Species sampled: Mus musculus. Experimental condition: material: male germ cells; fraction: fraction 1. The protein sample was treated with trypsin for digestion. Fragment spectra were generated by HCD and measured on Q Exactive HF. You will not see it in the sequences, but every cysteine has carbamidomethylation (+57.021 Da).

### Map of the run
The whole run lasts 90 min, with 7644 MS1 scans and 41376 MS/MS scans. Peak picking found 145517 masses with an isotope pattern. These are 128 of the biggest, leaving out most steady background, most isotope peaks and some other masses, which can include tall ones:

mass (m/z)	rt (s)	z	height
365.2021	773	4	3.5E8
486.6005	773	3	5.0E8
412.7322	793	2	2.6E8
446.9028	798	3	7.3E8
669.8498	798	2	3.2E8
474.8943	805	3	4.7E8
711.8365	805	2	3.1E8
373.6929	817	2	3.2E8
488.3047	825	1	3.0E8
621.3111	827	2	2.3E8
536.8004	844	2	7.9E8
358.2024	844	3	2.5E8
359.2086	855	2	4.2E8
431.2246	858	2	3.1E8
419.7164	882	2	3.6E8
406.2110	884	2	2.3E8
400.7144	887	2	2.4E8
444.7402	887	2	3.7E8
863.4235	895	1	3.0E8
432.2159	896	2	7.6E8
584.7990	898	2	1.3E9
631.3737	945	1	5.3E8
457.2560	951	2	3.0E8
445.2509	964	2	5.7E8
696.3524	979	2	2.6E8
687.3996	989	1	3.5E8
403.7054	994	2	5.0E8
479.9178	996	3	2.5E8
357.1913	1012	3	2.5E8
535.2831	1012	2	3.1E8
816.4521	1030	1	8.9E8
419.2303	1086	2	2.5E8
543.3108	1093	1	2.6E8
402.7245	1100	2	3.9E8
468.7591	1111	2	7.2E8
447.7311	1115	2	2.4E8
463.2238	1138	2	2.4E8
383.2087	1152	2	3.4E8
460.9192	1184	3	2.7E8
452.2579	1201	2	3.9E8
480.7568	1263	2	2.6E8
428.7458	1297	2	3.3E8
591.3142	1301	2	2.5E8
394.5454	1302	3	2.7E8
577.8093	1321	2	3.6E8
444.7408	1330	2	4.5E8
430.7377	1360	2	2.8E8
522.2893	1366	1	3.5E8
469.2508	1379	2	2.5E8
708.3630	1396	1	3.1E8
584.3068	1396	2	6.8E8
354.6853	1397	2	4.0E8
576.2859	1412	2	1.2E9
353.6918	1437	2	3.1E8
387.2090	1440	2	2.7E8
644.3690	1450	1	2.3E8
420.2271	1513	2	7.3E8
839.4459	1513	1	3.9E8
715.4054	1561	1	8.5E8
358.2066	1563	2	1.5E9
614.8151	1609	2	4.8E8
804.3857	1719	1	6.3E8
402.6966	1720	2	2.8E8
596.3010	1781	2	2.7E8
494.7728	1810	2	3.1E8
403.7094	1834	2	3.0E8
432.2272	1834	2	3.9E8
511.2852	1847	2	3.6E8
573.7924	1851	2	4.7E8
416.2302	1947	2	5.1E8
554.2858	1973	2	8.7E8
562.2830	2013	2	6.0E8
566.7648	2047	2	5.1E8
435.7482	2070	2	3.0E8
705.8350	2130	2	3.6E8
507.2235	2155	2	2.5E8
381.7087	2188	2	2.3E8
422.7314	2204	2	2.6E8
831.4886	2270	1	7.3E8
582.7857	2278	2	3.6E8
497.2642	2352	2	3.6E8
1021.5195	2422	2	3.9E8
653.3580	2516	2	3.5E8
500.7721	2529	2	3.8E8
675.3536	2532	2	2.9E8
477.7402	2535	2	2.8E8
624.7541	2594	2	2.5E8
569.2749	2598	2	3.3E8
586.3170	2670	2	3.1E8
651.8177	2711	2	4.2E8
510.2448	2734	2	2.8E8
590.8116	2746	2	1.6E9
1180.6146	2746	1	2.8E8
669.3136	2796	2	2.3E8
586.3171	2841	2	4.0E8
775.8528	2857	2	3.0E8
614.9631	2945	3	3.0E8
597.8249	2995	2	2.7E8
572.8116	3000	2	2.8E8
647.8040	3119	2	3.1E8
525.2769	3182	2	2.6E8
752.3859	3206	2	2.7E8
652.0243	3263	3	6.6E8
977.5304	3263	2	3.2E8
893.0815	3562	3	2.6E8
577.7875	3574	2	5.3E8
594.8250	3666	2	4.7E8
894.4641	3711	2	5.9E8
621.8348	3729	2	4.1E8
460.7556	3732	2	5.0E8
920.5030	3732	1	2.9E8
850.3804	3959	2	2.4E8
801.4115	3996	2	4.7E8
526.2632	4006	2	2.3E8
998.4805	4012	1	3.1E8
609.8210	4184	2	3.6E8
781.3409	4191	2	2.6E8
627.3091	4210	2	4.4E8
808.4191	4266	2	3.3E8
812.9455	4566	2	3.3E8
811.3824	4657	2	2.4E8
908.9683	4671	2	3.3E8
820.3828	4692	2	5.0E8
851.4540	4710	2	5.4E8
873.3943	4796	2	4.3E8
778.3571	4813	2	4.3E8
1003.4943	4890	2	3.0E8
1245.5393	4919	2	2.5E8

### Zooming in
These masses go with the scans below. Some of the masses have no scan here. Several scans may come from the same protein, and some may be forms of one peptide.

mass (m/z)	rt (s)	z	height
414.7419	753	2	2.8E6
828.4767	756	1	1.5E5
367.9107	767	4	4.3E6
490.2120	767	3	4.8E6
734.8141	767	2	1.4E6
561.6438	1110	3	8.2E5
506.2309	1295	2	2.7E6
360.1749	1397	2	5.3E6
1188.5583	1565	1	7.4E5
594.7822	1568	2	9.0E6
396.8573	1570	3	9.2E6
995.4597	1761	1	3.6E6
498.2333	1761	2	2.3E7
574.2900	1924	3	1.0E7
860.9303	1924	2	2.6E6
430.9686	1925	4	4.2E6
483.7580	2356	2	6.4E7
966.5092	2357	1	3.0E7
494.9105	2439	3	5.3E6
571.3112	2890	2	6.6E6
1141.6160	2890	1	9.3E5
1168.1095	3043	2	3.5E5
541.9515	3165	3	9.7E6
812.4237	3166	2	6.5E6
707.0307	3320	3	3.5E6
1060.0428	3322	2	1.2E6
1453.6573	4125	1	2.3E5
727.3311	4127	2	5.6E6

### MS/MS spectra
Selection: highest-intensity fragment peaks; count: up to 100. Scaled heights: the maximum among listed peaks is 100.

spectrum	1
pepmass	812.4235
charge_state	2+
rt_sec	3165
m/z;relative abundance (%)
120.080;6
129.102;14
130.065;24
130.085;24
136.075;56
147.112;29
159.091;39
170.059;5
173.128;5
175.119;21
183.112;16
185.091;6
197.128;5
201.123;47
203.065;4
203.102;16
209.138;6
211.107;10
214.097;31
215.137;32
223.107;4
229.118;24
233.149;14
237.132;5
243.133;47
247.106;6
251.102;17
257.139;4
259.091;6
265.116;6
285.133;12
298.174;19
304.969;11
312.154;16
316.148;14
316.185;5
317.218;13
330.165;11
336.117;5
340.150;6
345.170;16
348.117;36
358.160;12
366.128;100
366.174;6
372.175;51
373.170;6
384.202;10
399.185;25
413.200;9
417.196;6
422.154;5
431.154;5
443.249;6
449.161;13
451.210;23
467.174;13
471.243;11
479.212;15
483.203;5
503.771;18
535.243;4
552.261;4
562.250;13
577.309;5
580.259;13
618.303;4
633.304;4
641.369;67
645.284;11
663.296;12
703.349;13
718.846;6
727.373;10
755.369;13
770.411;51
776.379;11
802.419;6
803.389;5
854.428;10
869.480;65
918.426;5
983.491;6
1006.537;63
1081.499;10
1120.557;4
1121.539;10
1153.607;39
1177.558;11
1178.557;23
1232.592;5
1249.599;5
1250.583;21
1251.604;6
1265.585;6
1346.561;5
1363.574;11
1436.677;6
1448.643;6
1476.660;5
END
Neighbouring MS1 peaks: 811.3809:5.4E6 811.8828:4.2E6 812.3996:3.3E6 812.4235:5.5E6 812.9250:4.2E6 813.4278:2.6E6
Fragment ions: y1 +R = 175.119; y5 = 641.369; y6 +E = 770.411; y7 +V = 869.480; y8 +H = 1006.537; y8++ = 503.771; y9 +F = 1153.607; y9++ = 577.309; b2 +IE = 243.133; b3 +E = 372.175; b4 +V = 471.243; b6 +FH = 755.369; b7 +V = 854.428; a2 = 215.137; a4 = 443.249; a6 = 727.373; int. EEV-H2O = 340.150; int. EEV = 358.160; int. HVE = 366.174; int. VFH = 384.202; imm F = 120.080
Rank 1: IEEVFHVEPQLQR [near certain, 99%]
Protein: E3 ubiquitin-protein ligase UHRF1 (Uhrf1, Q8VDF2)

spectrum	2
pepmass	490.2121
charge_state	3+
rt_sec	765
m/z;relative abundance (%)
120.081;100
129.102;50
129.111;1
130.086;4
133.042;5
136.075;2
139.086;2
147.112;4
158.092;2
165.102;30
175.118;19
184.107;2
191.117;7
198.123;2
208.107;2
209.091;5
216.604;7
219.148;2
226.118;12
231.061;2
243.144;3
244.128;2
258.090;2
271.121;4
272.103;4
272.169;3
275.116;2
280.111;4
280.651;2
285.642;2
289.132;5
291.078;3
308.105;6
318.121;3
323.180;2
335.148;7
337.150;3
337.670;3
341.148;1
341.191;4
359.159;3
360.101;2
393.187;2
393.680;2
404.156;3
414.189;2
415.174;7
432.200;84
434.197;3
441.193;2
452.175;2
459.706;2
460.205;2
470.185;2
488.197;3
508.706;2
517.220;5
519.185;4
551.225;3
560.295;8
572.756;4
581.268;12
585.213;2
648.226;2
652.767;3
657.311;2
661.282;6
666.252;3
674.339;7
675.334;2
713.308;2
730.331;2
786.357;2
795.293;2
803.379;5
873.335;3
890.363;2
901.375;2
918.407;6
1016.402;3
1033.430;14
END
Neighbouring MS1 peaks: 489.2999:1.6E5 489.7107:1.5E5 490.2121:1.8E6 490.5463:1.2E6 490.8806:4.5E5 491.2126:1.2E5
Fragment ions: y1 +R = 175.118; y2 +C = 335.148; y3 +P = 432.200; y3++ = 216.604; y4 +K = 560.295; y4++ = 280.651; y5 +N = 674.339; y5++ = 337.670; y6 +E = 803.379; y7 +D = 918.407; y7++ = 459.706; y8 +D = 1033.430; y8++ = 517.220; y9++ +K = 581.268; y10++ +C = 661.282; y10+++ = 441.193; b2 +FC = 308.105; b4 +KD = 551.225; b5 +D = 666.252; b6 +E = 795.293; y1-NH3 = 158.092; y2-NH3 = 318.121; y3-H2O = 414.189; y3-NH3 = 415.174; y5-NH3 = 657.311; y6-NH3 = 786.357; y6-H2O++ = 393.187; y6-NH3++ = 393.680; y7-NH3 = 901.375; y8-NH3 = 1016.402; y8-NH3++ = 508.706; y9-NH3++ = 572.756; y10-NH3++ = 652.767; a2 = 280.111; int. DD = 231.061; int. NK = 243.144; int. KD = 244.128; int. PC = 258.090; int. CK = 289.132; int. DDE = 360.101; int. CKD = 404.156; int. KDDE = 488.197; int. CKDD = 519.185; imm F = 120.081; imm C(cam) = 133.042; y7++ M+1 = 460.205
Rank 1: FCKDDENKPCR [near certain, 99%]
Protein: E3 ubiquitin-protein ligase UHRF1 (Uhrf1, Q8VDF2)

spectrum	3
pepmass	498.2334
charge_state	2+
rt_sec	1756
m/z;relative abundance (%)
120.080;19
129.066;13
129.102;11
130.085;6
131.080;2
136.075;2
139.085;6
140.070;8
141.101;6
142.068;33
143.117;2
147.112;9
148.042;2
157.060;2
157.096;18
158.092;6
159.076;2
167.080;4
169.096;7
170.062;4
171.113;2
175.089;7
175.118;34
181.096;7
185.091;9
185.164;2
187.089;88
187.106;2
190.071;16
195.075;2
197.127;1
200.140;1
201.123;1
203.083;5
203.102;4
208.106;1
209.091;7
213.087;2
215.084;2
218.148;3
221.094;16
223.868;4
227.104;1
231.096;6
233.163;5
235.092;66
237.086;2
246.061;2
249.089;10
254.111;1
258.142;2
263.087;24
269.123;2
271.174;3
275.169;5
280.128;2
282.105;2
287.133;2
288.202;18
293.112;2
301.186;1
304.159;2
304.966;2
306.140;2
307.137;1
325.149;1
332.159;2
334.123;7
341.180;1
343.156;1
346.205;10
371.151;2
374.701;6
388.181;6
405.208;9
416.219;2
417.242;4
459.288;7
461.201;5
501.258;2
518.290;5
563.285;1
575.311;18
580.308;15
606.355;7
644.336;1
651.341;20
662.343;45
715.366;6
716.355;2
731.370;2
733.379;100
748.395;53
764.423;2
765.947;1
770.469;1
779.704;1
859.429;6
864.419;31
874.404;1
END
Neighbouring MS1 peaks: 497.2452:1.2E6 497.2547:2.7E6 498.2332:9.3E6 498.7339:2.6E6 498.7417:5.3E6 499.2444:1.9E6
Fragment ions: y1 +R = 175.118; y2 +E = 304.159; y3 +T = 405.208; y4 +L = 518.290; y5 +G = 575.311; y6 +S = 662.343; y7 +A = 733.379; y8 +M = 864.419; b2 +MM = 263.087; b3 +A = 334.123; y1-NH3 = 158.092; y2-NH3 = 287.133; y3-NH3 = 388.181; y6-H2O = 644.336; y7-H2O = 715.366; y7-NH3 = 716.355; a2 = 235.092; int. SGL = 258.142
Rank 1: MMASGLTER [near certain, 99%]
Protein: ATP-binding cassette sub-family F member 2 (Abcf2, Q99LE6)
Likely co-fragmented peptide: M[Oxidation]TPAYEIR (2+, m/z 498.74): b2 = 249.089; y2 = 288.202; y3 = 417.242; y4 = 580.308; y5 = 651.341; y6 = 748.395

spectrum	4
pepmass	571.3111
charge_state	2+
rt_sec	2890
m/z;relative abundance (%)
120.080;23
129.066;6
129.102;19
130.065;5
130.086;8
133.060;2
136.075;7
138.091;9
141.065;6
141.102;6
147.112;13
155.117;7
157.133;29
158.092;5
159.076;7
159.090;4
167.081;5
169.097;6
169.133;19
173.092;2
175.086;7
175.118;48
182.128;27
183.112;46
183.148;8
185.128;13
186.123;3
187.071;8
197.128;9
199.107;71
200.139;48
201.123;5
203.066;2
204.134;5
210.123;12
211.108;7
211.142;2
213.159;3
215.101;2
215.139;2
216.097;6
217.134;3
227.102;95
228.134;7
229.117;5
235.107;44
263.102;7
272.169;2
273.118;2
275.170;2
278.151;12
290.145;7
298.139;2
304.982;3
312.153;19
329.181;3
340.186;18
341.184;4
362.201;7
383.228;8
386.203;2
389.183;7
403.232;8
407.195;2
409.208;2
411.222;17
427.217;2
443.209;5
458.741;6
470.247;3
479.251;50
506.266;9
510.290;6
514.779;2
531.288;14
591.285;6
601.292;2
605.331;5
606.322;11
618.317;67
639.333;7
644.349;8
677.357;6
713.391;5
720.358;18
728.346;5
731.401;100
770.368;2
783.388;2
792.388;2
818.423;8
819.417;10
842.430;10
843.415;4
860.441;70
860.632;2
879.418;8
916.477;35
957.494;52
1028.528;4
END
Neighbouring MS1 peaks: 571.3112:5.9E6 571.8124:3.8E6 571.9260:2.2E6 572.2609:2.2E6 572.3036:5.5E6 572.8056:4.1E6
Fragment ions: y1 +R = 175.118; y2 +D = 290.145; y3 +L = 403.232; y4 +Q = 531.288; y5 +S = 618.317; y6 +L = 731.401; y7 +E = 860.441; y8 +P = 957.494; y8++ = 479.251; y9 +A = 1028.528; b2 +LA = 185.128; b4 +PE = 411.222; y1-NH3 = 158.092; y2-NH3 = 273.118; y3-NH3 = 386.203; y5-NH3 = 601.292; y6-H2O = 713.391; y7-H2O = 842.430; y7-NH3 = 843.415; y8-H2O++ = 470.247; a2 = 157.133; a4 = 383.228; int. APE = 298.139; int. LSQ = 329.181; int. PEL = 340.186; int. PELS = 427.217
Rank 1: LAPELSQLDR [near certain, 99%]
Protein: Activating signal cointegrator 1 complex subunit 2 (Ascc2, Q91WR3)

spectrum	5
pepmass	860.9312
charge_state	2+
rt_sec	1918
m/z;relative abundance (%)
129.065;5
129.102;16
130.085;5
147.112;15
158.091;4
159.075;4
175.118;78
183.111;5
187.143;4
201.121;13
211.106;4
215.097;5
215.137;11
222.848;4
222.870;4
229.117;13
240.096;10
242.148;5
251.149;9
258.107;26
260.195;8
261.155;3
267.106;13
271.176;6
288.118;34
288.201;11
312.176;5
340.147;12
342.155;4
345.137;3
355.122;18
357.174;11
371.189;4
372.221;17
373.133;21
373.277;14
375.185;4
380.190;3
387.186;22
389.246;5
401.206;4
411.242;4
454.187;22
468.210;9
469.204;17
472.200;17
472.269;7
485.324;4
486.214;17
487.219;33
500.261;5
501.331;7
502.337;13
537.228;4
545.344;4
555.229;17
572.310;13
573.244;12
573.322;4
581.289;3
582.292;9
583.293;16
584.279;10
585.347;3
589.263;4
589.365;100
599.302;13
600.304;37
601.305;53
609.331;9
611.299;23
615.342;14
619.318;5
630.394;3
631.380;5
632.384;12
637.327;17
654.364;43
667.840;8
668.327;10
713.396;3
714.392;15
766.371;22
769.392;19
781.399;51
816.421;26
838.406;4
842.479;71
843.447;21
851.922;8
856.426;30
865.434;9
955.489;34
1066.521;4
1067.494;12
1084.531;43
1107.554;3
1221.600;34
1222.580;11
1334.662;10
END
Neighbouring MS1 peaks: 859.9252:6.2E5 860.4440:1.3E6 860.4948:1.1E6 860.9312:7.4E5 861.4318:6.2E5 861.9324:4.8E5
Fragment ions: y1 +R = 175.118; y2 +H = 312.176; y3 +V = 411.242; y6 +GSV = 654.364; y7 +N[Deamidated] = 769.392; y8 +S = 856.426; y9 +V = 955.489; y10 +E = 1084.531; y11 +H = 1221.600; y11++ = 611.299; y12 +L = 1334.662; y12++ = 667.840; b2 +TG = 159.075; b3 +E = 288.118; b4 +V = 387.186; b6 +LH = 637.327; b7 +E = 766.371; b8 +V = 865.434; b10 +SN[Deamidated] = 1067.494; y1-NH3 = 158.091; y8-H2O = 838.406; y10-H2O = 1066.521; b6-H2O = 619.318; a6 = 609.331; precursor-H2O++ = 851.922; int. LHE = 380.190
Rank 1: TGEVLHEVSN[Deamidated]GSVVHR [near certain, 99%]
Protein: Zinc finger MYM-type protein 3 (Zmym3, Q9JLM4)

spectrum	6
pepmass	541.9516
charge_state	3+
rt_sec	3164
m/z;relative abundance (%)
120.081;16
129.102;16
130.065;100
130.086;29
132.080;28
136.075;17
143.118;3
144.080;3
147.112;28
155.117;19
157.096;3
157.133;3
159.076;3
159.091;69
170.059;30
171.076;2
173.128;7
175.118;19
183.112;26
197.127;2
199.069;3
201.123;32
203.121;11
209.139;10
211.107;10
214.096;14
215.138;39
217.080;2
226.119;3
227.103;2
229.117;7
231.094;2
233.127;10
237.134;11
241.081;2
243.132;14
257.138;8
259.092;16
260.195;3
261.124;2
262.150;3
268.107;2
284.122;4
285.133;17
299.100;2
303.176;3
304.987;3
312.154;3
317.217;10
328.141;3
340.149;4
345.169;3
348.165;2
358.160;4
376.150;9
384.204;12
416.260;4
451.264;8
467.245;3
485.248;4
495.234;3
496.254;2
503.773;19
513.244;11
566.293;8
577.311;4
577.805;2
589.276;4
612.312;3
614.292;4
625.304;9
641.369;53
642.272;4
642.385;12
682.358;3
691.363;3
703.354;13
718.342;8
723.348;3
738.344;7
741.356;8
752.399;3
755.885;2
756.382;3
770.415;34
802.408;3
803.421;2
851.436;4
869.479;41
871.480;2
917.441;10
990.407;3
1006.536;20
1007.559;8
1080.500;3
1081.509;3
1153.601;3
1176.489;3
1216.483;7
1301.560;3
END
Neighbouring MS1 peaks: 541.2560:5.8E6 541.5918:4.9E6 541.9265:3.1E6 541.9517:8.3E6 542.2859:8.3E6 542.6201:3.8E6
The same neutral mass as scan 1, at another charge and at about the same time. The peaks in common include scan 1's y1, y5, y6, y7, y8, y8++, y9 and y9++.
Fragment ions: y1 +R = 175.118; y2 +Q = 303.176; y3 +L = 416.260; y5 +PQ = 641.369; y6 +E = 770.415; y7 +V = 869.479; y8 +H = 1006.536; y8++ = 503.773; y9 +F = 1153.601; y9++ = 577.311; y11++ +EV = 691.363; y12++ +E = 755.885; b2 +IE = 243.132; y6-H2O = 752.399; y11-H2O++ = 682.358; a2 = 215.138; int. EEV-H2O = 340.149; int. EEV = 358.160; int. VFH = 384.204; int. EVFH = 513.244; imm F = 120.081; y12++ M+1 = 756.382
Rank 1: IEEVFHVEPQLQR [near certain, 99%]
Protein: E3 ubiquitin-protein ligase UHRF1 (Uhrf1, Q8VDF2)

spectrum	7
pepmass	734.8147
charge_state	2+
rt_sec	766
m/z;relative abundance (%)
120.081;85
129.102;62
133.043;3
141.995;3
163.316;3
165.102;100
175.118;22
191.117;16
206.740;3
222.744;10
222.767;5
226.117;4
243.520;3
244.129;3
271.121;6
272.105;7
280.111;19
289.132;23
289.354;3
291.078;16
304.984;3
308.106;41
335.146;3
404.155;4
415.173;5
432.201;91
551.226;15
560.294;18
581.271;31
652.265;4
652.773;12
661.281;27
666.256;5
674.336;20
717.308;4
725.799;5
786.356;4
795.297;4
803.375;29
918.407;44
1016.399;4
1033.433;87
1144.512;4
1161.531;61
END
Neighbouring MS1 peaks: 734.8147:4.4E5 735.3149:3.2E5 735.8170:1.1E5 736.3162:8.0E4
Same neutral mass as scan 2, at another charge and at about the same time. Shared peaks include that scan's y3, y4, y5, y6, y7, y8, y9++ and y10++.
Fragment ions: y1 +R = 175.118; y2 +C = 335.146; y3 +P = 432.201; y4 +K = 560.294; y5 +N = 674.336; y6 +E = 803.375; y7 +D = 918.407; y8 +D = 1033.433; y9 +K = 1161.531; y9++ = 581.271; y10++ +C = 661.281; b2 +FC = 308.106; b4 +KD = 551.226; b5 +D = 666.256; b6 +E = 795.297; y3-NH3 = 415.173; y6-NH3 = 786.356; y8-NH3 = 1016.399; y9-NH3 = 1144.512; y10-NH3++ = 652.773; a2 = 280.111; int. KD = 244.129; int. CK = 289.132; int. CKD = 404.155; imm F = 120.081; imm C(cam) = 133.043
Rank 1: FCKDDENKPCR [near certain, 99%]
Protein: E3 ubiquitin-protein ligase UHRF1 (Uhrf1, Q8VDF2)

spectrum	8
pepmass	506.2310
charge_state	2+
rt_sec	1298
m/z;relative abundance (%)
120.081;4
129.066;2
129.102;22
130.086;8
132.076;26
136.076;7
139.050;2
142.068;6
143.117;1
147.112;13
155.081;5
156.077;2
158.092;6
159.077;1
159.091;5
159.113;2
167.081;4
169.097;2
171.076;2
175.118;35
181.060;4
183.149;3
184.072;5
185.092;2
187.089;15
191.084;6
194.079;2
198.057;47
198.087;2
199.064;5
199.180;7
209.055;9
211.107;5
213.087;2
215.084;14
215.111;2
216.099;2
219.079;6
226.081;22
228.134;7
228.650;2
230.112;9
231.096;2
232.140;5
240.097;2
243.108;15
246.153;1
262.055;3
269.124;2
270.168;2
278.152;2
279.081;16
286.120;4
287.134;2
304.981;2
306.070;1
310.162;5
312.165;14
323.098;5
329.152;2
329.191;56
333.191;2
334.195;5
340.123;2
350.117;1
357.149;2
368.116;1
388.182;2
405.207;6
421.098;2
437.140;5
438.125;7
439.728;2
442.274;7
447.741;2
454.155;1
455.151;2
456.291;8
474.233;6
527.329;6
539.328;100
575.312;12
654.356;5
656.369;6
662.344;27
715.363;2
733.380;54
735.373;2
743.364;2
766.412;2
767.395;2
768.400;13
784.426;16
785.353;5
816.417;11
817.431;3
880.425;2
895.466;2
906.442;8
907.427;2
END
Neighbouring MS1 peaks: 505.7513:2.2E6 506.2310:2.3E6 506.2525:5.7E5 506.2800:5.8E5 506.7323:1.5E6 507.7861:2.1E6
Relative to scan 3, the neutral mass is about 16.00 Da heavier. Shared peaks include scan 3's y1, y3, y5, y6 and y7. Moved by the same mass: scan 3's b2 to 279.081, b3 to 350.117.
Fragment ions: y1 +R = 175.118; y3 +TE = 405.207; y5 +GL = 575.312; y6 +S = 662.344; y7 +A = 733.380; b2 +MM[Oxidation] = 279.081; b3 +A = 350.117; y1-NH3 = 158.092; y2-NH3 = 287.134; y3-NH3 = 388.182; y7-H2O = 715.363; y8-CH4SO = 816.417; b2-CH4SO = 215.084; b3-CH4SO = 286.120; precursor-CH4SO++ = 474.233; int. ASG-H2O = 198.087; int. ASG = 216.099
Rank 1: MM[Oxidation]ASGLTER [very likely, 85%]; alternatively M[Oxidation]MASGLTER [long shot, 15%]
Localization is not certain.
Protein: ATP-binding cassette sub-family F member 2 (Abcf2, Q99LE6)
Likely co-fragmented peptide: VQQEAPALR (2+, m/z 506.28): b2 = 228.134; y4 = 456.291; y5 = 527.329; y6 = 656.369; y7 = 784.426

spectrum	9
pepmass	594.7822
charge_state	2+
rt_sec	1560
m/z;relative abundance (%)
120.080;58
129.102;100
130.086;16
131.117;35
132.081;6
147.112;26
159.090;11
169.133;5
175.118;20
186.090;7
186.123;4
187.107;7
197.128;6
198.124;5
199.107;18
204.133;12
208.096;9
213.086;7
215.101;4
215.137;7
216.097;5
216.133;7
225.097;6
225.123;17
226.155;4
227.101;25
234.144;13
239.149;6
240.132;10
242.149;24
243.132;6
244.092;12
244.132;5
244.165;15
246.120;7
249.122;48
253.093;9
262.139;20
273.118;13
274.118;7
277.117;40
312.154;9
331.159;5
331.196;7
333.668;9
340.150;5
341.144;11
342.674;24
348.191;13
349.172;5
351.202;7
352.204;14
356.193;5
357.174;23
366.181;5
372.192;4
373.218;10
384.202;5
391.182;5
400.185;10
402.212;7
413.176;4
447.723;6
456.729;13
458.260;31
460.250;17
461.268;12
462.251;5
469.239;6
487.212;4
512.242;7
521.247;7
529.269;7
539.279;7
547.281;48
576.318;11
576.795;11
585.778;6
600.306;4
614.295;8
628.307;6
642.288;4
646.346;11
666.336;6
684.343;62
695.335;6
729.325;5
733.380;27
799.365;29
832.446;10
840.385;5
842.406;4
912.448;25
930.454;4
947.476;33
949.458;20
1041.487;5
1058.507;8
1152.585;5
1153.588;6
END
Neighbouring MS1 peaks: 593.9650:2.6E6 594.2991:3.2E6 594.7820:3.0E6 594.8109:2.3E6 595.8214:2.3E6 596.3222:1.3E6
Fragment ions: y1 +R = 175.118; y3 +PT = 373.218; y4 +S = 460.250; y5 +S = 547.281; y6 +H = 684.343; y6++ = 342.674; y7 +D = 799.365; y7++ = 400.185; y8 +L = 912.448; y8++ = 456.729; y9 +E = 1041.487; y9++ = 521.247; b2 +FE = 277.117; b5 +LDH = 642.288; b6 +S = 729.325; y3-NH3 = 356.193; y5-H2O = 529.269; y6-H2O = 666.336; y6-H2O++ = 333.668; y7-H2O++ = 391.182; y8-H2O++ = 447.723; y9-H2O++ = 512.242; b3-H2O = 372.192; b4-H2O = 487.212; a2 = 249.122; a5 = 614.295; precursor-H2O++ = 585.778; imm F = 120.080
Rank 1: FELDHSSPTR [near certain, 99%]
Protein: E3 ubiquitin-protein ligase UHRF1 (Uhrf1, Q8VDF2)

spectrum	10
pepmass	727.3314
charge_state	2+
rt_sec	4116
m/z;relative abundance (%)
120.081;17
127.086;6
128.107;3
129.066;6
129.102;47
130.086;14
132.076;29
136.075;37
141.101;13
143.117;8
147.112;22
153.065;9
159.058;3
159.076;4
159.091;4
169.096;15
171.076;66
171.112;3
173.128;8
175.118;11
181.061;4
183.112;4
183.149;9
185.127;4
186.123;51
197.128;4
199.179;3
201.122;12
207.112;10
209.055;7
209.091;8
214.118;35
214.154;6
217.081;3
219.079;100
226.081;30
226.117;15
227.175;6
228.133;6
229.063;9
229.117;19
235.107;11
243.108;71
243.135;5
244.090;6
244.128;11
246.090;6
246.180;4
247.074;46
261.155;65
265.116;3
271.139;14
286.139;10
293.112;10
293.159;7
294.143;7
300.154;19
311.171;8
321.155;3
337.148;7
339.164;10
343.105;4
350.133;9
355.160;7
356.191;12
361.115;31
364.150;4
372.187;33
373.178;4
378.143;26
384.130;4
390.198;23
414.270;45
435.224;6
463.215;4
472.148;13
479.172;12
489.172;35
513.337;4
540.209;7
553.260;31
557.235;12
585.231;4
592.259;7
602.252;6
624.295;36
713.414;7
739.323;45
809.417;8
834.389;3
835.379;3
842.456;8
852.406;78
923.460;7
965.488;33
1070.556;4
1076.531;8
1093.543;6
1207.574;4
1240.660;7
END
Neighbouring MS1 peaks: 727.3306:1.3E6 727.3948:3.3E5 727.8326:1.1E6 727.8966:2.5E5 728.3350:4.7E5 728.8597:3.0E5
Fragment ions: y1 +K = 147.112; y2 +N = 261.155; y3 +E = 390.198; y4 +Y = 553.260; y5 +A = 624.295; y6 +D = 739.323; y7 +L = 852.406; y8 +I = 965.488; y9 +Q = 1093.543; y10 +N = 1207.574; b2 +DM = 247.074; b3 +N = 361.115; b4 +Q = 489.172; b5 +I = 602.252; y1-H2O = 129.102; y1-NH3 = 130.086; y2-NH3 = 244.128; y3-H2O = 372.187; y7-H2O = 834.389; y7-NH3 = 835.379; y9-NH3 = 1076.531; b2-H2O = 229.063; b3-H2O = 343.105; b4-NH3 = 472.148; b5-NH3 = 585.231; a2 = 219.079; int. IL-CO = 199.179; int. LD-CO = 201.122; int. AY-CO = 207.112; int. EN-H2O = 226.081; int. IL = 227.175; int. LD = 229.117; int. AY = 235.107; int. NQ = 243.108; int. EN = 244.090; int. MN = 246.090; int. YE-CO = 265.116; int. YE = 293.112; int. LDA = 300.154; int. DAY = 350.133; int. NQI = 356.191; int. AYE = 364.150; int. LDAY = 463.215; int. DAYE = 479.172; imm Y = 136.075
Rank 1: DMNQILDAYENK [near certain, 99%]
Protein: Tryptophan--tRNA ligase, cytoplasmic (Wars1, P32921)

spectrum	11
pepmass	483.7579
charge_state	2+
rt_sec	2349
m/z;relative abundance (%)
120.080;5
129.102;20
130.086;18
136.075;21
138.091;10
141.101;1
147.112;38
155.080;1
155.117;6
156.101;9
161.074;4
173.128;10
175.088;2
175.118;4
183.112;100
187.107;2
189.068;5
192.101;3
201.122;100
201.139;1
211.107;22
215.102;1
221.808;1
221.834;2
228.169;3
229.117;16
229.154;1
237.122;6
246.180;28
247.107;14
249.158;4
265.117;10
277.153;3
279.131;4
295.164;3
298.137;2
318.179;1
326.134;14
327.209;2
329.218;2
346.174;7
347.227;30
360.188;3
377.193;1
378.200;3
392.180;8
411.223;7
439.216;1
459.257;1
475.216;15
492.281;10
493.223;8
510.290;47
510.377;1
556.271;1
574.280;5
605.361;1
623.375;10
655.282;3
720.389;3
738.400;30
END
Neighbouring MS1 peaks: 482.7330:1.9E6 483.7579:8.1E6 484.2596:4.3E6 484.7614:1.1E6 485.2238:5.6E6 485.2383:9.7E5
Fragment ions: y1 +K = 147.112; y2 +V = 246.180; y3 +T = 347.227; y4 +Y = 510.290; y5 +I = 623.375; y6 +D = 738.400; b2 +EV = 229.117; y1-H2O = 129.102; y1-NH3 = 130.086; y2-H2O = 228.169; y2-NH3 = 229.154; y3-H2O = 329.218; y4-H2O = 492.281; y5-H2O = 605.361; y6-H2O = 720.389; b2-H2O = 211.107; b3-H2O = 326.134; b4-H2O = 439.216; a2 = 201.122; int. VD-CO = 187.107; int. VD = 215.102; int. YT-CO = 237.122; int. YT-H2O = 247.107; int. IY-CO = 249.158; int. YT = 265.117; int. IY = 277.153; int. IYT-H2O = 360.188; int. IYT = 378.200; int. DIY = 392.180; imm Y = 136.075
Rank 1: EVDIYTVK [near certain, 99%]
Protein: Protein arginine N-methyltransferase 1 (Prmt1, Q9JIF0) (or a close relative)

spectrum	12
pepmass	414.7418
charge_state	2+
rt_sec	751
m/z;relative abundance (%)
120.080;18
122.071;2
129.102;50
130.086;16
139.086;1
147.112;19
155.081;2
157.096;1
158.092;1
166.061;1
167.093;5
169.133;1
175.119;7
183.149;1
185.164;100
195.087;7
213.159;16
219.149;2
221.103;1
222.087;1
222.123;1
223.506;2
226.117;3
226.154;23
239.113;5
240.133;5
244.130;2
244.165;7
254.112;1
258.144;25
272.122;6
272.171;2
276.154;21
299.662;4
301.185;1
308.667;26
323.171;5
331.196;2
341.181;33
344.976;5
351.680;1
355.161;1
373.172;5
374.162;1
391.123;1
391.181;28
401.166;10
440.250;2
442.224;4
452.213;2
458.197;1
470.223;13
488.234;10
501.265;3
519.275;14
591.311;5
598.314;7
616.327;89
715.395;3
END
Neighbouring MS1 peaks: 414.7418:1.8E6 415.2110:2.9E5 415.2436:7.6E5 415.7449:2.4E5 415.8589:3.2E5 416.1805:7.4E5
Fragment ions: y1 +K = 147.112; y2 +E = 276.154; y3 +D = 391.181; y4 +K = 519.275; y5 +P = 616.327; y5++ = 308.667; y6 +V = 715.395; b2 +LV = 213.159; y1-H2O = 129.102; y1-NH3 = 130.086; y2-H2O = 258.144; y3-H2O = 373.172; y4-H2O = 501.265; y5-H2O = 598.314; y5-H2O++ = 299.662; a2 = 185.164; int. PK = 226.154; int. KD = 244.130; int. PKD = 341.181; int. VPKD = 440.250; int. PKDE = 470.223
Rank 1: LVPKDEK [near certain, 99%]
Protein: E3 ubiquitin-protein ligase HUWE1 (Huwe1, Q7TMY8)

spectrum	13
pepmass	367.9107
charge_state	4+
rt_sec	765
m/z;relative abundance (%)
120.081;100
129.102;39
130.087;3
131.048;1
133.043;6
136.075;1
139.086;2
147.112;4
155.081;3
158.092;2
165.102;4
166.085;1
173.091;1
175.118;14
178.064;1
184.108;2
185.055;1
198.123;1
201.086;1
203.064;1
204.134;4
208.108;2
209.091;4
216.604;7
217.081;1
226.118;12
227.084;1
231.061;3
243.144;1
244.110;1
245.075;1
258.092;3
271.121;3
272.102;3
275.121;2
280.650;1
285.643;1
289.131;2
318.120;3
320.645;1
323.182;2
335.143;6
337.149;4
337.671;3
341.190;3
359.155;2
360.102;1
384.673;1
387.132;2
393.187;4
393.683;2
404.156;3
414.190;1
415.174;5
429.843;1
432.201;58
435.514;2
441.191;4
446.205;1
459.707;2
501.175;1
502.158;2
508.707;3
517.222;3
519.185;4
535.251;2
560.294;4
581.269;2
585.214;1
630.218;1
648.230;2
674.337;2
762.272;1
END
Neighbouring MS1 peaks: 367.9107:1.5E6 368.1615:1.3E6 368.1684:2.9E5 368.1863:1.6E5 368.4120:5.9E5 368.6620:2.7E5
Same neutral mass as scan 2, in a different charge state and at about the same time. The peaks in common include scan 2's y4, y4++, y5, y5++, y7++, y8++, y9++ and y10+++.
Fragment ions: y1 +R = 175.118; y2 +C = 335.143; y3 +P = 432.201; y3++ = 216.604; y4 +K = 560.294; y4++ = 280.650; y5 +N = 674.337; y5++ = 337.671; y7++ +DE = 459.707; y8++ +D = 517.222; y9++ +K = 581.269; y10+++ +C = 441.191; y1-NH3 = 158.092; y2-NH3 = 318.120; y3-H2O = 414.190; y3-NH3 = 415.174; y6-H2O++ = 393.187; y6-NH3++ = 393.683; y8-NH3++ = 508.707; int. DD-CO = 203.064; int. DE-CO = 217.081; int. DD = 231.061; int. NK = 243.144; int. DE = 245.075; int. CK = 289.131; int. KDD = 359.155; int. DDE = 360.102; int. CKD = 404.156; int. CKDD = 519.185; imm F = 120.081; imm C(cam) = 133.043
Rank 1: FCKDDENKPCR [near certain, 99%]
Protein: E3 ubiquitin-protein ligase UHRF1 (Uhrf1, Q8VDF2)

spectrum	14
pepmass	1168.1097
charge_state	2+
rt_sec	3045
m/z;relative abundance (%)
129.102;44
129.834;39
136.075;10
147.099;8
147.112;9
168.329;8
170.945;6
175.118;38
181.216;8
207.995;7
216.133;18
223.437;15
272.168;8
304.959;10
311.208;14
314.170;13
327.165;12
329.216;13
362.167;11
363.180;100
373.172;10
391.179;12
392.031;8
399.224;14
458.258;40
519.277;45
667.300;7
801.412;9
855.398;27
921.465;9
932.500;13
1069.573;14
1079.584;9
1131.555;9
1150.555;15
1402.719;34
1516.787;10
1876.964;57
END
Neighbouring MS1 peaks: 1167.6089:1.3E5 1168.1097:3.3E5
Fragment ions: y1 +K = 147.112; y3 +ED = 391.179; y4 +K = 519.277; y12 = 1402.719; y16 = 1876.964; b2 +SK = 216.133; b3 +L = 329.216; b4 +E = 458.258; b8 = 932.500; y1-H2O = 129.102; y3-H2O = 373.172; b3-H2O = 311.208; b7-H2O = 801.412; b10-NH3 = 1131.555; int. PYT = 362.167; imm Y = 136.075
Rank 1: SKLEPYTLSEQQANLIKEDK isolated at M+1 [very likely, 90%]
Protein: E3 ubiquitin-protein ligase UHRF1 (Uhrf1, Q8VDF2)

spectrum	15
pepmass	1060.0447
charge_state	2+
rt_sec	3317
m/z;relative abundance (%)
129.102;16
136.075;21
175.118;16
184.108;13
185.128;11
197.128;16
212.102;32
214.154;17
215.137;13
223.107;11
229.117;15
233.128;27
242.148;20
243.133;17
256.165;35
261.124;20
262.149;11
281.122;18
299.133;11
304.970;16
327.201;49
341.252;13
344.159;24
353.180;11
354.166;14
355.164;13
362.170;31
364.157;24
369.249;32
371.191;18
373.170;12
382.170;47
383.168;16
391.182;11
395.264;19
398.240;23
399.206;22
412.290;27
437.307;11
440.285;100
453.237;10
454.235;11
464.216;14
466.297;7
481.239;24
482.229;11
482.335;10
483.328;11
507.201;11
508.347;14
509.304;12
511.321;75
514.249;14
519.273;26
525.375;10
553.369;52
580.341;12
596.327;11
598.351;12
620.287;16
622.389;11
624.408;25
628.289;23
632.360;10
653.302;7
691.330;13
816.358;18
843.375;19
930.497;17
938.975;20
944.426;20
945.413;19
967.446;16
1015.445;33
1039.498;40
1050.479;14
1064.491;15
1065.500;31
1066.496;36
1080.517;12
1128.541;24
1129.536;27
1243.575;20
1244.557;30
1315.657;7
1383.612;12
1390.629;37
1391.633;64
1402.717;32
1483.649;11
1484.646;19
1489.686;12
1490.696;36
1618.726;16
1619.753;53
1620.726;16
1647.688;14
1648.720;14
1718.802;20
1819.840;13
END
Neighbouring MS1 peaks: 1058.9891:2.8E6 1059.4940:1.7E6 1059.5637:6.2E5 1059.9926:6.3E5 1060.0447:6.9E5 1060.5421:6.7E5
Fragment ions: y3 +EDK = 391.182; y4 +K = 519.273; y5 +I = 632.360; y12 = 1402.717; y16++ = 938.975; b2 +LE = 243.133; y1-H2O = 129.102; y3-H2O = 373.170; b11-NH3 = 1243.575; a2 = 215.137; imm Y = 136.075
Rank 1: LEPYTLSEQQANLIKEDK [very likely, 90%]
Protein: E3 ubiquitin-protein ligase UHRF1 (Uhrf1, Q8VDF2)

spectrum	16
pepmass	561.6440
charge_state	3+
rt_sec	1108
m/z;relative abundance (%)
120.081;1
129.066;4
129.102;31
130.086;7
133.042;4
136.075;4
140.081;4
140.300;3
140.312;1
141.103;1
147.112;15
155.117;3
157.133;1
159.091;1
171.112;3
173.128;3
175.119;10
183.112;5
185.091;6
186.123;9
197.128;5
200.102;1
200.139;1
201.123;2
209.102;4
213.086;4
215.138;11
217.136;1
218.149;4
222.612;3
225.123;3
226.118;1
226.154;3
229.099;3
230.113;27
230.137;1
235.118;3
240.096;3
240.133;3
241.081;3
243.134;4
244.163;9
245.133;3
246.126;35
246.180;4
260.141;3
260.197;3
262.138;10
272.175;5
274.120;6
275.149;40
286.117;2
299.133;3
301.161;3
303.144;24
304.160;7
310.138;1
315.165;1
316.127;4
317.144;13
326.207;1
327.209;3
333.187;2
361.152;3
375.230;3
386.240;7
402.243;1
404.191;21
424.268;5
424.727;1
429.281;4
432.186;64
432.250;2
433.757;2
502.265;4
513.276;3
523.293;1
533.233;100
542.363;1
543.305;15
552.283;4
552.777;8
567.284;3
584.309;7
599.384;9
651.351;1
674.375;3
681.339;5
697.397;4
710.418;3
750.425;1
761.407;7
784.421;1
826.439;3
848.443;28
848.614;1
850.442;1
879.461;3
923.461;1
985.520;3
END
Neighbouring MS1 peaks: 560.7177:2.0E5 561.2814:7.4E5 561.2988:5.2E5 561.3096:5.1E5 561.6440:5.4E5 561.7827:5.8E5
Fragment ions: y1 +K = 147.112; y2 +P = 244.163; y4 +GK = 429.281; y5 +L = 542.363; y6 +G = 599.384; y9 +EEQ = 985.520; b4 = 513.276; b5 +A = 584.309; b6 +L = 697.397; b7 +E = 826.439; y1-H2O = 129.102; y1-NH3 = 130.086; y2-H2O = 226.154; y7-NH3 = 710.418; b2-NH3 = 240.133; b2-H2O++ = 120.081; b5-NH3 = 567.284
Rank 1: KQQQALEEQGLGKPK isolated at M+1 [very likely, 90%]
Protein: Calmodulin-regulated spectrin-associated protein 1 (Camsap1, A2AHC3)

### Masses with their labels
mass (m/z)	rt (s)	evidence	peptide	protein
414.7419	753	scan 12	LVPKDEK	Huwe1
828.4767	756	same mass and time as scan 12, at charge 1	LVPKDEK	Huwe1
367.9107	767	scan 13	FCKDDENKPCR	Uhrf1
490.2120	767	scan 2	FCKDDENKPCR	Uhrf1
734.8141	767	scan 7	FCKDDENKPCR	Uhrf1
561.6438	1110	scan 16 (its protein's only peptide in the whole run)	KQQQALEEQGLGKPK isolated at M+1	Camsap1 (rests on one peptide)
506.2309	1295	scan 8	MM[Oxidation]ASGLTER (site uncertain)	Abcf2
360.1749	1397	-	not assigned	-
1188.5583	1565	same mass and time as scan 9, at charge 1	FELDHSSPTR	Uhrf1
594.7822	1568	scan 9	FELDHSSPTR	Uhrf1
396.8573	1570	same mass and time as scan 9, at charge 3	FELDHSSPTR	Uhrf1
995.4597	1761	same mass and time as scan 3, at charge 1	MMASGLTER	Abcf2
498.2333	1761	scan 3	MMASGLTER	Abcf2
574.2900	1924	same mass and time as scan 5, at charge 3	TGEVLHEVSN[Deamidated]GSVVHR	Zmym3
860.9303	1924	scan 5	TGEVLHEVSN[Deamidated]GSVVHR	Zmym3
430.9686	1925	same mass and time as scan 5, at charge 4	TGEVLHEVSN[Deamidated]GSVVHR	Zmym3
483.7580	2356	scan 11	EVDIYTVK	Prmt1 (or a close relative)
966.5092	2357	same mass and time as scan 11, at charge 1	EVDIYTVK	Prmt1 (or a close relative)
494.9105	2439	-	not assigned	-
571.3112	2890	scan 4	LAPELSQLDR	Ascc2
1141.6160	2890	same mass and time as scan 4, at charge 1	LAPELSQLDR	Ascc2
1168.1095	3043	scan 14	SKLEPYTLSEQQANLIKEDK isolated at M+1	Uhrf1
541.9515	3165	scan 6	IEEVFHVEPQLQR	Uhrf1
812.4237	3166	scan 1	IEEVFHVEPQLQR	Uhrf1
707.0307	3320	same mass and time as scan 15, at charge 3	LEPYTLSEQQANLIKEDK	Uhrf1
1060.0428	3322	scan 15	LEPYTLSEQQANLIKEDK	Uhrf1
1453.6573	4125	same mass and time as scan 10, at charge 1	DMNQILDAYENK	Wars1
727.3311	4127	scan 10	DMNQILDAYENK	Wars1

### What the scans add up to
- Scans 1, 2, 6, 7, 9, 13, 14 and 15: 5 peptides of E3 ubiquitin-protein ligase UHRF1 (Uhrf1, Q8VDF2). These scans cover residues 32-44, 309-319, 663-682 and 753-762 of its 782 residues.